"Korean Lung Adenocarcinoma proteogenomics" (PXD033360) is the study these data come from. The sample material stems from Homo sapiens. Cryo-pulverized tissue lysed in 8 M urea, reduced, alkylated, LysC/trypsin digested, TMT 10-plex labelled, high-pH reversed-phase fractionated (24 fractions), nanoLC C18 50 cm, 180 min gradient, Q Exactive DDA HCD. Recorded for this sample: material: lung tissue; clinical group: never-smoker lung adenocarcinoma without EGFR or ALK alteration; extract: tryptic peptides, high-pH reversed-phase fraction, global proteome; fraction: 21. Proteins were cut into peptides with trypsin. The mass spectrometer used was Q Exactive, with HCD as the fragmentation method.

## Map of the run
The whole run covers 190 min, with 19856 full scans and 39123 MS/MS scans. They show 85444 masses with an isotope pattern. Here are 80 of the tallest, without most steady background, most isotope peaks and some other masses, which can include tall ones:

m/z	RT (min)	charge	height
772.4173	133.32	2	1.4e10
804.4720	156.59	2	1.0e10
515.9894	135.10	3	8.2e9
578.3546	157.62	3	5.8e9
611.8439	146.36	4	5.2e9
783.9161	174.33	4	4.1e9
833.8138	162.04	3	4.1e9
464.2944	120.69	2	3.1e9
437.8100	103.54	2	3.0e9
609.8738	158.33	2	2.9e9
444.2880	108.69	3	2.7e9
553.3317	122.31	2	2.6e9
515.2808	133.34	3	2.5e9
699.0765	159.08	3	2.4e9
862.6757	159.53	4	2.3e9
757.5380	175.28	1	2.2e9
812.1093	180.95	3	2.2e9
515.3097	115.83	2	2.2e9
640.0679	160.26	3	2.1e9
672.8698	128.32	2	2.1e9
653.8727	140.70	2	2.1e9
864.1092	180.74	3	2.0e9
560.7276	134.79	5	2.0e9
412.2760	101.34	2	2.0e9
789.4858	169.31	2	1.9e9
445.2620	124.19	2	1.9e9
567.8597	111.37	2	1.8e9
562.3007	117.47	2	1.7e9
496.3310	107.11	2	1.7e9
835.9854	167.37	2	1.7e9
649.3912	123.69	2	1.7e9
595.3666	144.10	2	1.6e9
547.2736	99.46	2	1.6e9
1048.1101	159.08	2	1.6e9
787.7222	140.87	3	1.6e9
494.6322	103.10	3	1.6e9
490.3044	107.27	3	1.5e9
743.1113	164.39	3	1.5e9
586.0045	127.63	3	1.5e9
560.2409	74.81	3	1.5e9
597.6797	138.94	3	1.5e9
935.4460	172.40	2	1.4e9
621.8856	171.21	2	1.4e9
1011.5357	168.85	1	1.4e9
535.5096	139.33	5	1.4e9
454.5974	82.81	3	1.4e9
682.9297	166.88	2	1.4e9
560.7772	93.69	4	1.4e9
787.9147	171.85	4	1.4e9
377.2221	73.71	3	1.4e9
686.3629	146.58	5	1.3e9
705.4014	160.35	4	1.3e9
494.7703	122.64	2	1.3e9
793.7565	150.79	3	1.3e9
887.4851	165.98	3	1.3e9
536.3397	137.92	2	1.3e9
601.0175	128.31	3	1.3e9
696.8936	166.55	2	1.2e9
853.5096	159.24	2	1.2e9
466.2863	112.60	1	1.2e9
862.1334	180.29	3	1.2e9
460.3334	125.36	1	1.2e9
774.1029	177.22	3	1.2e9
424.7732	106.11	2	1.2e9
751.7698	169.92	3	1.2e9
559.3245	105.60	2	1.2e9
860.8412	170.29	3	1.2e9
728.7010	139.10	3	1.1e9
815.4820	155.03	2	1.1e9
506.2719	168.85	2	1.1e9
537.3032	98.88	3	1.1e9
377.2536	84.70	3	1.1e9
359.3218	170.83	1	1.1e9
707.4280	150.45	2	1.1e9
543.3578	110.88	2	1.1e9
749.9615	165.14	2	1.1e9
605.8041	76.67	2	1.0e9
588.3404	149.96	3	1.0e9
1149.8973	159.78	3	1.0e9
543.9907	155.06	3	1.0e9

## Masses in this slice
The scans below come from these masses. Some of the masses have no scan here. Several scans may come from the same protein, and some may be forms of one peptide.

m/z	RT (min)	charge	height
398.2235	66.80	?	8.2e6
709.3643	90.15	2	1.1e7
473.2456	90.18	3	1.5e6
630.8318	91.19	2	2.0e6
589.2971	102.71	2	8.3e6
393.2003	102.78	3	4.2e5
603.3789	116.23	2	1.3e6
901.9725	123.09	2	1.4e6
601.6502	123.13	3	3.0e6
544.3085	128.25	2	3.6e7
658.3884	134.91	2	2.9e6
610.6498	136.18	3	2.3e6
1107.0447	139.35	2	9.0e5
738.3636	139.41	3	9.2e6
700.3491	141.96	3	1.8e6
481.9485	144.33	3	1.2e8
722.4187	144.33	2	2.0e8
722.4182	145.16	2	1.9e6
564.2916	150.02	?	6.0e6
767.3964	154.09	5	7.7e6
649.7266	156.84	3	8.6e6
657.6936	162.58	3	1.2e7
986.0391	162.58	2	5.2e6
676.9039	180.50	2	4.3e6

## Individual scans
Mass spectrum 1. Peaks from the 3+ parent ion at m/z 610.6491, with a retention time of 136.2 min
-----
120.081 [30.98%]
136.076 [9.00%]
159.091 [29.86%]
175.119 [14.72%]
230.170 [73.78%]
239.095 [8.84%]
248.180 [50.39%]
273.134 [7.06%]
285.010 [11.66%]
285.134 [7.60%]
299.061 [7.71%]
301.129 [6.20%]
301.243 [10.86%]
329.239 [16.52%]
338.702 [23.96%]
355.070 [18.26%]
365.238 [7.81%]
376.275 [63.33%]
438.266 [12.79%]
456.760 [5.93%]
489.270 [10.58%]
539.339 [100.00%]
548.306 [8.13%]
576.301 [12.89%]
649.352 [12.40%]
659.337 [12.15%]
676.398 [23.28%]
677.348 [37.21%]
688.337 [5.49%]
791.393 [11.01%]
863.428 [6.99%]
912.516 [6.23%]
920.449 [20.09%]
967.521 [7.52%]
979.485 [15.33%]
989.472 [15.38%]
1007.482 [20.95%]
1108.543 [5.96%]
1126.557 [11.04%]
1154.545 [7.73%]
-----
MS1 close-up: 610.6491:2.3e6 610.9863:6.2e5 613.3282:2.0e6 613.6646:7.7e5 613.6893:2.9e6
Top candidate: [TMT6plex]-VC[Carbamidomethyl]STWGSFHYK[TMT6plex] [99%]
Protein: Mucin-5AC (MUC5AC, P98088)
Marked peaks: 376.275 -> y1, 539.339 -> y2, 676.398 -> y3, 338.702 -> y3++, 967.521 -> y6, 329.239 -> b1, 489.270 -> b2, 576.301 -> b3, 677.348 -> b4, 863.428 -> b5, 920.449 -> b6, 1007.482 -> b7, 1154.545 -> b8, 659.337 -> b4-H2O, 989.472 -> b7-H2O, 301.243 -> a1, 548.306 -> a3, 649.352 -> a4, 979.485 -> a7, 1126.557 -> a8, 273.134 -> internal HY-CO, 285.134 -> internal FH, 301.129 -> internal HY, 120.081 -> immonium F, 136.076 -> immonium Y, 159.091 -> immonium W, 230.170 -> cleaved tag

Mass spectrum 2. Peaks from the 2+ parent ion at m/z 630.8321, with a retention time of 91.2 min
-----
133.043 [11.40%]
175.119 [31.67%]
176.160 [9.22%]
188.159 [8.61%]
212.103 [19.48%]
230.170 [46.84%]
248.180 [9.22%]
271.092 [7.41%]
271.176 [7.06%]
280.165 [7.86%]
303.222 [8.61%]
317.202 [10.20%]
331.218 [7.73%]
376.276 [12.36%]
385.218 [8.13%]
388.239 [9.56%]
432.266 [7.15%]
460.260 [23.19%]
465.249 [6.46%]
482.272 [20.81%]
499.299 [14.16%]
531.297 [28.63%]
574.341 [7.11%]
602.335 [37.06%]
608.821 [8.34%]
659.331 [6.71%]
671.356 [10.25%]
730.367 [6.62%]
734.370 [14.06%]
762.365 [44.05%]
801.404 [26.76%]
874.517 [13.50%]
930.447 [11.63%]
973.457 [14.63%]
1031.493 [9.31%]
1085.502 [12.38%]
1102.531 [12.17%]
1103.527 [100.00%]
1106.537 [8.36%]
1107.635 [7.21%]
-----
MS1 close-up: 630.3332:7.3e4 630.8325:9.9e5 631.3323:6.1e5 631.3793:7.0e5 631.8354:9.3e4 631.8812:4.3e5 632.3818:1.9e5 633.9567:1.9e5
Top candidate: [TMT6plex]-TQ[Deamidated]AAC[Carbamidomethyl]PNIR [99%]
Protein: Mucin-5AC (MUC5AC, P98088)
Marked peaks: 175.119 -> y1, 499.299 -> y4, 659.331 -> y5, 730.367 -> y6, 801.404 -> y7, 930.447 -> y8, 331.218 -> b1, 460.260 -> b2, 531.297 -> b3, 602.335 -> b4, 762.365 -> b5, 973.457 -> b7, 271.176 -> y2-NH3, 385.218 -> y3-NH3, 482.272 -> y4-NH3, 303.222 -> a1, 432.266 -> a2, 574.341 -> a4, 734.370 -> a5, 212.103 -> internal PN, 133.043 -> immonium C(cam), 230.170 -> cleaved tag

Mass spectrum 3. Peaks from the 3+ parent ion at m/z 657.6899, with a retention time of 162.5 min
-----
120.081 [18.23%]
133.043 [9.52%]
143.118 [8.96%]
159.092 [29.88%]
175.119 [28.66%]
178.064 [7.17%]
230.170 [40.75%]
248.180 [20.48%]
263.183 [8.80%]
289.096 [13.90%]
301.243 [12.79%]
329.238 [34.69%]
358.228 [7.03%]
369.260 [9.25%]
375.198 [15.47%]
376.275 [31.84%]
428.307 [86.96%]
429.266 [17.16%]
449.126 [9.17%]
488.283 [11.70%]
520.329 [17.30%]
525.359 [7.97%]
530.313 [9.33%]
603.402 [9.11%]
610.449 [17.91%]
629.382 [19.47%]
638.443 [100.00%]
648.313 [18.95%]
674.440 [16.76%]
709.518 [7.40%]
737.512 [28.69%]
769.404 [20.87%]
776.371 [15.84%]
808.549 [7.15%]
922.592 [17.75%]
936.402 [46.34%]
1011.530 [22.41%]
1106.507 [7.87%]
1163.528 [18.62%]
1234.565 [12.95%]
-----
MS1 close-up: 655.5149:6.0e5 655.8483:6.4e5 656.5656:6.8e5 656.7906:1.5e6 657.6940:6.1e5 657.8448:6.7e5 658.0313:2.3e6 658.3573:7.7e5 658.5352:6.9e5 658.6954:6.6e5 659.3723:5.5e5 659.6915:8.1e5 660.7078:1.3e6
Top candidate: [TMT6plex]-VVPLVAGGIC[Carbamidomethyl]QC[Carbamidomethyl]LAER [90%]
Protein: Pulmonary surfactant-associated protein B (SFTPB, P07988)
Marked peaks: 175.119 -> y1, 375.198 -> y3, 488.283 -> y4, 648.313 -> y5, 776.371 -> y6, 936.402 -> y7, 1106.507 -> y9, 1163.528 -> y10, 1234.565 -> y11, 329.238 -> b1, 428.307 -> b2, 525.359 -> b3, 638.443 -> b4, 737.512 -> b5, 808.549 -> b6, 922.592 -> b8, 301.243 -> a1, 610.449 -> a4, 709.518 -> a5, 289.096 -> internal C[Carbamidomethyl]Q, 449.126 -> internal C[Carbamidomethyl]QC[Carbamidomethyl], 133.043 -> immonium C(cam), 230.170 -> cleaved tag

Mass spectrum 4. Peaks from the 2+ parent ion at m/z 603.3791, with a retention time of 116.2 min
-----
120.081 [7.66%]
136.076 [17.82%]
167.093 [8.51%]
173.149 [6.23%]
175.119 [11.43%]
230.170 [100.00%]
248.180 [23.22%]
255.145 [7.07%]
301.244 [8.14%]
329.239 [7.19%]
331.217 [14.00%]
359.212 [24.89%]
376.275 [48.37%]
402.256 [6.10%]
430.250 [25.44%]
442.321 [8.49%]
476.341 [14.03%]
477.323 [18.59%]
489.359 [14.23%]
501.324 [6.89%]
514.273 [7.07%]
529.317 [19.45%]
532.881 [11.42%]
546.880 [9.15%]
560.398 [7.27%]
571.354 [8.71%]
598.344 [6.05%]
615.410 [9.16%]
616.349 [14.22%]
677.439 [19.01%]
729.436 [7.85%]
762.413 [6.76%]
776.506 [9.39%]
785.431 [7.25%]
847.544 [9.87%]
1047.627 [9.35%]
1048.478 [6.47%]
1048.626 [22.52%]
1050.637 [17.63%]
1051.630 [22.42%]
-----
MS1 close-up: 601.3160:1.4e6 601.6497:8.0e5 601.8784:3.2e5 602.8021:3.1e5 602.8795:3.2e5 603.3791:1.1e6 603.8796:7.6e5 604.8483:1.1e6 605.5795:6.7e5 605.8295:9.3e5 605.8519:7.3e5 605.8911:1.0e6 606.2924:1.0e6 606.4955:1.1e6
Top candidate: [TMT6plex]-EAVSLTK[TMT6plex] [99%]
Protein: Bridge-like lipid transfer protein family member 3A (BLTP3A, Q6BDS2)
Marked peaks: 376.275 -> y1, 477.323 -> y2, 677.439 -> y4, 776.506 -> y5, 847.544 -> y6, 359.212 -> b1, 430.250 -> b2, 529.317 -> b3, 616.349 -> b4, 729.436 -> b5, 598.344 -> b4-H2O, 331.217 -> a1, 402.256 -> a2, 501.324 -> a3, 230.170 -> cleaved tag

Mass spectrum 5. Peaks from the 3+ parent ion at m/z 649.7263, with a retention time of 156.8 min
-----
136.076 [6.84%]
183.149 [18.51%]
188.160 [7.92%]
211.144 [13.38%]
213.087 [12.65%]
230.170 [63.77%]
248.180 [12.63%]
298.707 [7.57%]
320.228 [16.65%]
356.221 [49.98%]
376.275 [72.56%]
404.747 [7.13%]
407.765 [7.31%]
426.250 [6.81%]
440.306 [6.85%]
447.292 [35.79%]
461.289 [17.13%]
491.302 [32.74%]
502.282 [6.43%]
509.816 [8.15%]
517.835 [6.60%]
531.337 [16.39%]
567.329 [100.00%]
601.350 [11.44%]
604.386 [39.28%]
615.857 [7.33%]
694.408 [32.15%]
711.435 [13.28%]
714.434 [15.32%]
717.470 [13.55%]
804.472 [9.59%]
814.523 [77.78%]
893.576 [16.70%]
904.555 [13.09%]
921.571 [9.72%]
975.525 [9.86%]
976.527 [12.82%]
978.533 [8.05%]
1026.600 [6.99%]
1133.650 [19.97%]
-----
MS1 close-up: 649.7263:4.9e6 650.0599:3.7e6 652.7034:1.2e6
Top candidate: [TMT6plex]-PLRDPLPDPLLDK[TMT6plex] [99%]
Protein: Pulmonary surfactant-associated protein B (SFTPB, P07988)
Marked peaks: 376.275 -> y1, 491.302 -> y2, 604.386 -> y3, 717.470 -> y4, 814.523 -> y5, 407.765 -> y5++, 1026.600 -> y7, 440.306 -> b2, 298.707 -> b3++, 711.435 -> b4, 356.221 -> b4++, 404.747 -> b5++, 921.571 -> b6, 461.289 -> b6++, 509.816 -> b7++, 1133.650 -> b8, 567.329 -> b8++, 615.857 -> b9++, 694.408 -> b4-NH3, 893.576 -> a6, 183.149 -> internal PL-CO, 211.144 -> internal PL, 213.087 -> internal DP, 230.170 -> cleaved tag

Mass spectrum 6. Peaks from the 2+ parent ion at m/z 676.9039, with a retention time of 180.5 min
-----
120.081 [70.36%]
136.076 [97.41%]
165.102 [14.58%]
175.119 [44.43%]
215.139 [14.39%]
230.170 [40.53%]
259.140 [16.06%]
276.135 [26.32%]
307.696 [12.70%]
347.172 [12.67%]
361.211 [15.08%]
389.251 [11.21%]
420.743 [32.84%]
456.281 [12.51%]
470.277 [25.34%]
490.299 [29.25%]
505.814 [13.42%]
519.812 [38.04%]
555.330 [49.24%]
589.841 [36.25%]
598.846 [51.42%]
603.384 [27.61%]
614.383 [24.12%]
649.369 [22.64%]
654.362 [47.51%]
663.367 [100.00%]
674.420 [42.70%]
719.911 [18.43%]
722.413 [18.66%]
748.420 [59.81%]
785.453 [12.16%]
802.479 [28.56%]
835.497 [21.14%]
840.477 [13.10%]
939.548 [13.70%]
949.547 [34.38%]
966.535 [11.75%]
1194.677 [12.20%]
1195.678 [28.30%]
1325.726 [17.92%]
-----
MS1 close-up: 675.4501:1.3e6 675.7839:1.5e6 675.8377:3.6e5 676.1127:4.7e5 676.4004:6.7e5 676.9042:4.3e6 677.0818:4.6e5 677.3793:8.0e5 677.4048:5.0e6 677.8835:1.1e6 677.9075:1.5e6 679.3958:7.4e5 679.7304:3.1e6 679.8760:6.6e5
Top candidate: [TMT6plex]-MLTFLMLVR [99%]
Protein: Cullin-associated NEDD8-dissociated protein 1 (CAND1, Q86VP6)
Marked peaks: 175.119 -> y1, 361.211 -> b1, 722.413 -> b4, 835.497 -> b5, 966.535 -> b6, 456.281 -> b2-H2O, 120.081 -> immonium F, 230.170 -> cleaved tag

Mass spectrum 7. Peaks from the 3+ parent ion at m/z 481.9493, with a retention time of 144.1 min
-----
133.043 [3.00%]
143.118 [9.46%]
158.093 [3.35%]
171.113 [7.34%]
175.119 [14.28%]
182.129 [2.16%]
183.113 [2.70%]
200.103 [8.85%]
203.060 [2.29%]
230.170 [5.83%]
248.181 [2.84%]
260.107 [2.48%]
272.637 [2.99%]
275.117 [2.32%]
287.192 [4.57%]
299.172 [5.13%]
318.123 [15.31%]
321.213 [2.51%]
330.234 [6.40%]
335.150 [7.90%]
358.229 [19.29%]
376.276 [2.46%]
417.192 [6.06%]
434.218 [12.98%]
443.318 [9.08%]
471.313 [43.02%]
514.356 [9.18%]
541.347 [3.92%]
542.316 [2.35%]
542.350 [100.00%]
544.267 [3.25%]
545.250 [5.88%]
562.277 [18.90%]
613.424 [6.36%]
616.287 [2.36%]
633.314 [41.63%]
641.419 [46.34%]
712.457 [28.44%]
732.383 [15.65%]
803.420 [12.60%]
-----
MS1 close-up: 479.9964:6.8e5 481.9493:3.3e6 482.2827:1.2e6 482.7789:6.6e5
Top candidate: [TMT6plex]-GALAVAVAQVC[Carbamidomethyl]R [99%]
Protein: Pulmonary surfactant-associated protein B (SFTPB, P07988)
Marked peaks: 175.119 -> y1, 335.150 -> y2, 434.218 -> y3, 562.277 -> y4, 633.314 -> y5, 732.383 -> y6, 803.420 -> y7, 287.192 -> b1, 358.229 -> b2, 471.313 -> b3, 542.350 -> b4, 641.419 -> b5, 712.457 -> b6, 158.093 -> y1-NH3, 318.123 -> y2-NH3, 417.192 -> y3-NH3, 544.267 -> y4-H2O, 545.250 -> y4-NH3, 616.287 -> y5-NH3, 330.234 -> a2, 443.318 -> a3, 514.356 -> a4, 613.424 -> a5, 143.118 -> internal AV-CO, 171.113 -> internal AV, 200.103 -> internal AQ, 260.107 -> internal VC[Carbamidomethyl], 299.172 -> internal VAQ, 133.043 -> immonium C(cam), 230.170 -> cleaved tag

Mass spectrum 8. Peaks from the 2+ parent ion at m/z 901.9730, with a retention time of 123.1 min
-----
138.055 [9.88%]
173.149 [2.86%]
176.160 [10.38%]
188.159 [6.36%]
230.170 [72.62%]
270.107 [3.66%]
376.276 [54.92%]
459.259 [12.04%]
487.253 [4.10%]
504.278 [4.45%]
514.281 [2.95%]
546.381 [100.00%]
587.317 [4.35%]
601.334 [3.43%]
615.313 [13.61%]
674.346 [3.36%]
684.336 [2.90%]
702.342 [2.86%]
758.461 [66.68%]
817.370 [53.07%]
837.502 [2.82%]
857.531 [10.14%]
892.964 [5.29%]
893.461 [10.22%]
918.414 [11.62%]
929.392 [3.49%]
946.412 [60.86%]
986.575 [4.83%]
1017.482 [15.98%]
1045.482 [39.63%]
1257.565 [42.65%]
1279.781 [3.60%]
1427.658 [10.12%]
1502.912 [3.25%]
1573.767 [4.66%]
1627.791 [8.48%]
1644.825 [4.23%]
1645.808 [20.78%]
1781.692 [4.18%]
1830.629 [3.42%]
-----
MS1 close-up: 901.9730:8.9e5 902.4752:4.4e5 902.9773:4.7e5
Top candidate: [TMT6plex]-PC[Carbamidomethyl]QSDEVPDGIK[TMT6plex] [99%]
Protein: ERO1-like protein alpha (ERO1A, Q96HE7)
Marked peaks: 376.276 -> y1, 546.381 -> y3, 758.461 -> y5, 857.531 -> y6, 986.575 -> y7, 487.253 -> b2, 615.313 -> b3, 702.342 -> b4, 817.370 -> b5, 946.412 -> b6, 1045.482 -> b7, 1257.565 -> b9, 1427.658 -> b11, 684.336 -> b4-H2O, 929.392 -> b6-NH3, 459.259 -> a2, 587.317 -> a3, 674.346 -> a4, 918.414 -> a6, 1017.482 -> a7, 892.964 -> precursor-H2O++, 893.461 -> precursor-NH3++, 270.107 -> internal PDG, 230.170 -> cleaved tag

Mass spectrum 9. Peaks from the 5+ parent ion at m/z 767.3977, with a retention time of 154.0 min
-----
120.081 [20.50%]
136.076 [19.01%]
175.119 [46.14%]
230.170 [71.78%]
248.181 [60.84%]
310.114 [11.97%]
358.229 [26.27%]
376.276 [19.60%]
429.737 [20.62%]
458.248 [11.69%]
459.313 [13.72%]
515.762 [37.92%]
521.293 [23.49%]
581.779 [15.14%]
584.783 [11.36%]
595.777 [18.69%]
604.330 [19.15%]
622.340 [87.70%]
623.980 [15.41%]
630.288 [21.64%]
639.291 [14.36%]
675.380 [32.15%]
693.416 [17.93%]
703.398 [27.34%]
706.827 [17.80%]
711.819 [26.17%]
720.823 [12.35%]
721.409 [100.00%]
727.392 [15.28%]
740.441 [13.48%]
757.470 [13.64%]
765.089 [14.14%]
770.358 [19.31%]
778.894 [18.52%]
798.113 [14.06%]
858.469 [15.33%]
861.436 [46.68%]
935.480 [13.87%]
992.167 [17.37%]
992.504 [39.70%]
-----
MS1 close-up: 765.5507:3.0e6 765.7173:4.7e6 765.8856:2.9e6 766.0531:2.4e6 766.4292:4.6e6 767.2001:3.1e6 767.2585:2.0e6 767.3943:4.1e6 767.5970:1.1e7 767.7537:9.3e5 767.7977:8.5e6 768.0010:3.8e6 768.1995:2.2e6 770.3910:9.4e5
Top candidate: [TMT6plex]-QYTVHGDC[Carbamidomethyl]SYVLTK[TMT6plex]PC[Carbamidomethyl]DSSAFTVLAELRR selected as M+1 [99%]
Protein: Mucin-5AC (MUC5AC, P98088)
Marked peaks: 175.119 -> y1, 757.470 -> y6, 675.380 -> y12++, 861.436 -> y15++, 727.392 -> y17+++, 765.089 -> y18+++, 798.113 -> y19+++, 992.167 -> y24+++, 358.229 -> b1, 521.293 -> b2, 622.340 -> b3, 721.409 -> b4, 858.469 -> b5, 429.737 -> b5++, 458.248 -> b6++, 515.762 -> b7++, 595.777 -> b8++, 639.291 -> b9++, 720.823 -> b10++, 770.358 -> b11++, 740.441 -> y6-NH3, 604.330 -> b3-H2O, 703.398 -> b4-H2O, 630.288 -> b9-H2O++, 711.819 -> b10-H2O++, 693.416 -> a4, 310.114 -> internal HGD, 459.313 -> internal TK[TMT6plex], 120.081 -> immonium F, 136.076 -> immonium Y, 230.170 -> cleaved tag, 992.504 -> y24+++ isotope

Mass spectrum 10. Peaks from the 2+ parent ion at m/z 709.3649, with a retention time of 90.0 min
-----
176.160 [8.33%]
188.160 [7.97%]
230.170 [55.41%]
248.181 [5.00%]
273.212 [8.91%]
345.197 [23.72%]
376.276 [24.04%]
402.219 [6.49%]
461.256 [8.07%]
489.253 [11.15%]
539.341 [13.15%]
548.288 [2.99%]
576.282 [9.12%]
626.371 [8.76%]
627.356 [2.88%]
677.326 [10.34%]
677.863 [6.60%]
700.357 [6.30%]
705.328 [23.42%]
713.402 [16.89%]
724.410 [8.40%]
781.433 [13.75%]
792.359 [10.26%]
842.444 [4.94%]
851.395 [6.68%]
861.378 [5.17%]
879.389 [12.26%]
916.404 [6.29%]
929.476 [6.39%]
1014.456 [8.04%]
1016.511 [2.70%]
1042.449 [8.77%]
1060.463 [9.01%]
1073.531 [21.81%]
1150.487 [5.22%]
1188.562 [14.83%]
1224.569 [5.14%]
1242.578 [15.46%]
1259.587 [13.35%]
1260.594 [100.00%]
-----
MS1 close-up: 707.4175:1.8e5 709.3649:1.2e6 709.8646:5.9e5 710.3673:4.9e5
Top candidate: [TMT6plex]-DGSSESSYK[TMT6plex] [99%]
Protein: Mucin-5AC (MUC5AC, P98088)
Marked peaks: 376.276 -> y1, 539.341 -> y2, 626.371 -> y3, 713.402 -> y4, 842.444 -> y5, 929.476 -> y6, 1016.511 -> y7, 1073.531 -> y8, 345.197 -> b1, 402.219 -> b2, 489.253 -> b3, 576.282 -> b4, 705.328 -> b5, 792.359 -> b6, 879.389 -> b7, 1042.449 -> b8, 861.378 -> b7-H2O, 461.256 -> a3, 548.288 -> a4, 677.326 -> a5, 851.395 -> a7, 1014.456 -> a8, 700.357 -> precursor-H2O++, 230.170 -> cleaved tag

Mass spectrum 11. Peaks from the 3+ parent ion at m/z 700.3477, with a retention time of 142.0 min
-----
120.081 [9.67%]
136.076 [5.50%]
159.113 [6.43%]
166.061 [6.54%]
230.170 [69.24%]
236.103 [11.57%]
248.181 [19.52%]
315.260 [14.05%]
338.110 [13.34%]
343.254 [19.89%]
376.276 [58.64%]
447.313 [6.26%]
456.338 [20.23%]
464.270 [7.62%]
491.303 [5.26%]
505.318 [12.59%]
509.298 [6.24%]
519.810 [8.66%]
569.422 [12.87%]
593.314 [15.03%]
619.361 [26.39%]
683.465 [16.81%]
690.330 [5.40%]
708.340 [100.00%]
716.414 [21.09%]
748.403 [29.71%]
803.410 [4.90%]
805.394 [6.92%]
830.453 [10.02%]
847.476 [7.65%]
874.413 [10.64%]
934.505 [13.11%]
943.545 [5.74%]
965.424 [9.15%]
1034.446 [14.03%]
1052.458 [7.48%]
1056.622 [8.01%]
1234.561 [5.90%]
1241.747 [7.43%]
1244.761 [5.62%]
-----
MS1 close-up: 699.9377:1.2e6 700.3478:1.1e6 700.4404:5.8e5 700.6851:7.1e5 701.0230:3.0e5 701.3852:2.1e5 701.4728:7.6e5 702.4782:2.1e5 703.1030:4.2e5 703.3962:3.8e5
Top candidate: [TMT6plex]-SFEDPC[Carbamidomethyl]SLSVENEK[TMT6plex] [99%]
Protein: Mucin-5AC (MUC5AC, P98088)
Marked peaks: 376.276 -> y1, 505.318 -> y2, 619.361 -> y3, 748.403 -> y4, 847.476 -> y5, 934.505 -> y6, 464.270 -> b2, 593.314 -> b3, 708.340 -> b4, 805.394 -> b5, 965.424 -> b6, 1052.458 -> b7, 830.453 -> y5-NH3, 690.330 -> b4-H2O, 1034.446 -> b7-H2O, 1234.561 -> b9-H2O, 120.081 -> immonium F, 230.170 -> cleaved tag

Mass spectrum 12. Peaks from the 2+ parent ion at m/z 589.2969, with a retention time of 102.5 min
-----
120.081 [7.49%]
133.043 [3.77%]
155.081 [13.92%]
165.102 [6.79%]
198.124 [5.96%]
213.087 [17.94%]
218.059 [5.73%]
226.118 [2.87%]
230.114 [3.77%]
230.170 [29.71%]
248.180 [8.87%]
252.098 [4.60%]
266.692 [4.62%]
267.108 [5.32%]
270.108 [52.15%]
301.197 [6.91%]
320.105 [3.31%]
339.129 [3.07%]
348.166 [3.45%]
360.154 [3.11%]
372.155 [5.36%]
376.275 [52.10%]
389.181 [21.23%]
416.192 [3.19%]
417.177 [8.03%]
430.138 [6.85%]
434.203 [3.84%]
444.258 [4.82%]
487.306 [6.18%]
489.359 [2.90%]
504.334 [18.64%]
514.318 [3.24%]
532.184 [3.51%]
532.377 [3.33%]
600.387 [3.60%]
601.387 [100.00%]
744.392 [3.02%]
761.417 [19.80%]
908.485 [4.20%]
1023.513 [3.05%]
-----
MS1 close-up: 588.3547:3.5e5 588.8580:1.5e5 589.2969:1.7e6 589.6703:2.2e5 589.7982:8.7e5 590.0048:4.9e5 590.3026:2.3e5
Top candidate: GPDFC[Carbamidomethyl]PQK[TMT6plex] [99%]
Protein: Mucin-5AC (MUC5AC, P98088)
Marked peaks: 376.275 -> y1, 504.334 -> y2, 601.387 -> y3, 761.417 -> y4, 908.485 -> y5, 1023.513 -> y6, 155.081 -> b2, 270.108 -> b3, 417.177 -> b4, 487.306 -> y2-NH3, 744.392 -> y4-NH3, 252.098 -> b3-H2O, 389.181 -> a4, 198.124 -> internal PQ-CO, 213.087 -> internal PD, 226.118 -> internal PQ, 360.154 -> internal PDF, 120.081 -> immonium F, 133.043 -> immonium C(cam), 230.170 -> cleaved tag

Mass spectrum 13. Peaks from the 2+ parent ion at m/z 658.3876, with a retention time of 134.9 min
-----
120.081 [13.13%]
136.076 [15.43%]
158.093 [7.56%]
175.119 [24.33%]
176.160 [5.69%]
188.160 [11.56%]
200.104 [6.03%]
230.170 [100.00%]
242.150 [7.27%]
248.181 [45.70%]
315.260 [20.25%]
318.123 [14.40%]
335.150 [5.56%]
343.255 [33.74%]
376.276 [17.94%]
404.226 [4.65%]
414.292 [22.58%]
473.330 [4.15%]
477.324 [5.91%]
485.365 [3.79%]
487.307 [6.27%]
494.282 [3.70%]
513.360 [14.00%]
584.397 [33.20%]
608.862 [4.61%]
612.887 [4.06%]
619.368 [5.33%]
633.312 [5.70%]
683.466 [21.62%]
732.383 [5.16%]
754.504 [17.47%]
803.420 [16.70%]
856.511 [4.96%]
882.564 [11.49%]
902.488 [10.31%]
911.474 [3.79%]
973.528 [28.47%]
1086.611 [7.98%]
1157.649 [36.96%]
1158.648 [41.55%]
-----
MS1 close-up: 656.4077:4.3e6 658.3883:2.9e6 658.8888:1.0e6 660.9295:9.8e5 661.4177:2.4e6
Relative to scan 7, this peptide measures about 128.07 Da lighter. Recurring here: that scan's y1, y2, y5, y6 and y7. Moved by the same mass: that scan's b3 to 343.255 (b1 here), b4 to 414.292 (b2 here), b5 to 513.360 (b3 here), b6 to 584.397 (b4 here).
Top candidate: [TMT6plex]-LAVAVAQVC[Carbamidomethyl]R [99%]
Protein: Pulmonary surfactant-associated protein B (SFTPB, P07988)
Marked peaks: 175.119 -> y1, 335.150 -> y2, 633.312 -> y5, 732.383 -> y6, 803.420 -> y7, 902.488 -> y8, 973.528 -> y9, 343.255 -> b1, 414.292 -> b2, 513.360 -> b3, 584.397 -> b4, 683.466 -> b5, 754.504 -> b6, 882.564 -> b7, 158.093 -> y1-NH3, 318.123 -> y2-NH3, 315.260 -> a1, 485.365 -> a3, 200.104 -> internal AQ, 242.150 -> internal AVA, 230.170 -> cleaved tag

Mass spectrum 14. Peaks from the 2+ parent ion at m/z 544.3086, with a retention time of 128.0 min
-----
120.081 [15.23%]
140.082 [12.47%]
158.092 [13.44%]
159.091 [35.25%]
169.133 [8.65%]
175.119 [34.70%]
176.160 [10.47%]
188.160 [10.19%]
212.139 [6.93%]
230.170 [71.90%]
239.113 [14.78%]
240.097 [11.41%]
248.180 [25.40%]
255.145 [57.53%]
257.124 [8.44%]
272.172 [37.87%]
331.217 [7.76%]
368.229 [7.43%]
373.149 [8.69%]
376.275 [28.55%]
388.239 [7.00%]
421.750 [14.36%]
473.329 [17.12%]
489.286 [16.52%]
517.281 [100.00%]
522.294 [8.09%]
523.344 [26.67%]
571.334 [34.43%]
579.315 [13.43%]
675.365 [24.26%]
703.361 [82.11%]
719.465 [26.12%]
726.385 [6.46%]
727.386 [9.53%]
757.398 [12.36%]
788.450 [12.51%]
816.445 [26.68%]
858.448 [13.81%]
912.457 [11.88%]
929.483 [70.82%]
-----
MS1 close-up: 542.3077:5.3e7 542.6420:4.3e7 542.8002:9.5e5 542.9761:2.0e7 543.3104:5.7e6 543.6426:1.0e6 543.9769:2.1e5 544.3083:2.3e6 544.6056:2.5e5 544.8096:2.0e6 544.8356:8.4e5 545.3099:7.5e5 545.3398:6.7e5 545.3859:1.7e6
Top candidate: [TMT6plex]-TGEWLPR [99%]
Protein: Pulmonary surfactant-associated protein B (SFTPB, P07988)
Marked peaks: 175.119 -> y1, 272.172 -> y2, 571.334 -> y4, 757.398 -> y6, 331.217 -> b1, 388.239 -> b2, 517.281 -> b3, 703.361 -> b4, 816.445 -> b5, 158.092 -> y1-NH3, 255.145 -> y2-NH3, 368.229 -> y3-NH3, 489.286 -> a3, 675.365 -> a4, 788.450 -> a5, 373.149 -> internal GEW, 159.091 -> immonium W, 230.170 -> cleaved tag

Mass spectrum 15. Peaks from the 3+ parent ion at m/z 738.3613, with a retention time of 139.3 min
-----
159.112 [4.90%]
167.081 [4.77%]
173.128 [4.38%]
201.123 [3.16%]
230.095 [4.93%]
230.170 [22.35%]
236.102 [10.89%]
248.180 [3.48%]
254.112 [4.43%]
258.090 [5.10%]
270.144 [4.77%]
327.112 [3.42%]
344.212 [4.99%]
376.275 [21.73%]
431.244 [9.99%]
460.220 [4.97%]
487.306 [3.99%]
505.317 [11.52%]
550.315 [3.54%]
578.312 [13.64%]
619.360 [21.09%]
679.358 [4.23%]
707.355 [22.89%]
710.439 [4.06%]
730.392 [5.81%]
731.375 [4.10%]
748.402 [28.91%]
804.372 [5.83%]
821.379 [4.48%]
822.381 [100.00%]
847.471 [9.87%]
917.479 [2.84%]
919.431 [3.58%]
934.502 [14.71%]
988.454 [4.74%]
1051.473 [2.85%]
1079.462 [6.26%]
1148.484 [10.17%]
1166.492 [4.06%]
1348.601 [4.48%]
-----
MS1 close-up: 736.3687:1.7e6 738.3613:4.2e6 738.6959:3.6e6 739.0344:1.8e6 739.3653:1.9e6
Against scan 11, this peptide measures about 114.04 Da heavier. The peaks in common include scan 11's y1, y2, y3, y4, y5 and y6. Moved by the same mass: scan 11's b2 to 578.312 (b3 here), b3 to 707.355 (b4 here), b4 to 822.381 (b5 here), b5 to 919.431 (b6 here), b6 to 1079.462 (b7 here).
Top candidate: [TMT6plex]-NSFEDPC[Carbamidomethyl]SLSVENEK[TMT6plex] [99%]
Protein: Mucin-5AC (MUC5AC, P98088)
Marked peaks: 376.275 -> y1, 505.317 -> y2, 619.360 -> y3, 748.402 -> y4, 847.471 -> y5, 934.502 -> y6, 344.212 -> b1, 431.244 -> b2, 578.312 -> b3, 707.355 -> b4, 822.381 -> b5, 919.431 -> b6, 1079.462 -> b7, 1166.492 -> b8, 487.306 -> y2-H2O, 730.392 -> y4-H2O, 731.375 -> y4-NH3, 917.479 -> y6-NH3, 804.372 -> b5-H2O, 1148.484 -> b8-H2O, 1348.601 -> b10-H2O, 550.315 -> a3, 679.358 -> a4, 1051.473 -> a7, 173.128 -> internal SL-CO, 201.123 -> internal SL, 230.095 -> internal PC[Carbamidomethyl]-CO, 258.090 -> internal PC[Carbamidomethyl], 230.170 -> cleaved tag

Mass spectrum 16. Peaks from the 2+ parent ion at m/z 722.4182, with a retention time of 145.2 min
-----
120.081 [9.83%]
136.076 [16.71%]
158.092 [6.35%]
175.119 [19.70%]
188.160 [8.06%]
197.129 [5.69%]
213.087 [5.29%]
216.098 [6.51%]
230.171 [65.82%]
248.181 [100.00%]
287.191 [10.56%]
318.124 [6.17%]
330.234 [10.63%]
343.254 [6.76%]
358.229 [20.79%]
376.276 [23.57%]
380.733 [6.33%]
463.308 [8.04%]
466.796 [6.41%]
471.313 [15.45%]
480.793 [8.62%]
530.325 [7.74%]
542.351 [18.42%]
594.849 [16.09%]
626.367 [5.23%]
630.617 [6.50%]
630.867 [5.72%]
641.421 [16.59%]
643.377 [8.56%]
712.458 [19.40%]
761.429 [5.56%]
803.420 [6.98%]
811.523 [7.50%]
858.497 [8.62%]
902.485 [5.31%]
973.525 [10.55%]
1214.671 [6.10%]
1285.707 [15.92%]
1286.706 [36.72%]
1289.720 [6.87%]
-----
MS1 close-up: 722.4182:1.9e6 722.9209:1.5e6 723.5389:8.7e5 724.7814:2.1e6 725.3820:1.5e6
Same neutral mass as scan 7, in a different charge state. Shared peaks include that scan's b1, b2, b3, b4, b5, b6, y1 and y7.
Top candidate: [TMT6plex]-GALAVAVAQVC[Carbamidomethyl]R [99%]
Protein: Pulmonary surfactant-associated protein B (SFTPB, P07988)
Marked peaks: 175.119 -> y1, 803.420 -> y7, 902.485 -> y8, 973.525 -> y9, 287.191 -> b1, 358.229 -> b2, 471.313 -> b3, 542.351 -> b4, 641.421 -> b5, 712.458 -> b6, 811.523 -> b7, 158.092 -> y1-NH3, 318.124 -> y2-NH3, 330.234 -> a2, 230.171 -> cleaved tag

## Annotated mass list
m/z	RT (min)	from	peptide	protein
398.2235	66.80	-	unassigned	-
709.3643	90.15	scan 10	[TMT6plex]-DGSSESSYK[TMT6plex]	MUC5AC
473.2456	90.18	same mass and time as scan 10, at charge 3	[TMT6plex]-DGSSESSYK[TMT6plex]	MUC5AC
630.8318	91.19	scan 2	[TMT6plex]-TQ[Deamidated]AAC[Carbamidomethyl]PNIR	MUC5AC
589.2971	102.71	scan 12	GPDFC[Carbamidomethyl]PQK[TMT6plex]	MUC5AC
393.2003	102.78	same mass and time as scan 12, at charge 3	GPDFC[Carbamidomethyl]PQK[TMT6plex]	MUC5AC
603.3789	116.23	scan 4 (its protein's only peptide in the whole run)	[TMT6plex]-EAVSLTK[TMT6plex]	BLTP3A (rests on one peptide)
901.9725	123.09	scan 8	[TMT6plex]-PC[Carbamidomethyl]QSDEVPDGIK[TMT6plex]	ERO1A
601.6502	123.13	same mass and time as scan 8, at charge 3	[TMT6plex]-PC[Carbamidomethyl]QSDEVPDGIK[TMT6plex]	ERO1A
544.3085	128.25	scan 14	[TMT6plex]-TGEWLPR	SFTPB
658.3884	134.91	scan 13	[TMT6plex]-LAVAVAQVC[Carbamidomethyl]R	SFTPB
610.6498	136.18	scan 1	[TMT6plex]-VC[Carbamidomethyl]STWGSFHYK[TMT6plex]	MUC5AC
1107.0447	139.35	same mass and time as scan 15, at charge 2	[TMT6plex]-NSFEDPC[Carbamidomethyl]SLSVENEK[TMT6plex]	MUC5AC
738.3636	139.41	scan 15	[TMT6plex]-NSFEDPC[Carbamidomethyl]SLSVENEK[TMT6plex]	MUC5AC
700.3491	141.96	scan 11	[TMT6plex]-SFEDPC[Carbamidomethyl]SLSVENEK[TMT6plex]	MUC5AC
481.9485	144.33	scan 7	[TMT6plex]-GALAVAVAQVC[Carbamidomethyl]R	SFTPB
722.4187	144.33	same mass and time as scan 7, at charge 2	[TMT6plex]-GALAVAVAQVC[Carbamidomethyl]R	SFTPB
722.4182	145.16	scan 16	[TMT6plex]-GALAVAVAQVC[Carbamidomethyl]R	SFTPB
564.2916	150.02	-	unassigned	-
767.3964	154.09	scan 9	[TMT6plex]-QYTVHGDC[Carbamidomethyl]SYVLTK[TMT6plex]PC[Carbamidomethyl]DSSAFTVLAELRR selected as M+1	MUC5AC
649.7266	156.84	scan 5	[TMT6plex]-PLRDPLPDPLLDK[TMT6plex]	SFTPB
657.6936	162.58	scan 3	[TMT6plex]-VVPLVAGGIC[Carbamidomethyl]QC[Carbamidomethyl]LAER	SFTPB
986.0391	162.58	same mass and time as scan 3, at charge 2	[TMT6plex]-VVPLVAGGIC[Carbamidomethyl]QC[Carbamidomethyl]LAER	SFTPB
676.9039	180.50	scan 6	[TMT6plex]-MLTFLMLVR	CAND1

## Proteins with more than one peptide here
- Scans 1, 2, 9, 10, 11, 12 and 15: 7 peptides of Mucin-5AC (MUC5AC, P98088). These scans cover residues 29-37, 80-90, 330-337, 449-477 and 602-625 of its 5654 residues.
- Scans 3, 5, 7, 13, 14 and 16: 5 peptides of Pulmonary surfactant-associated protein B (SFTPB, P07988). These scans cover residues 163-175, 225-252 and 289-295 of its 381 residues.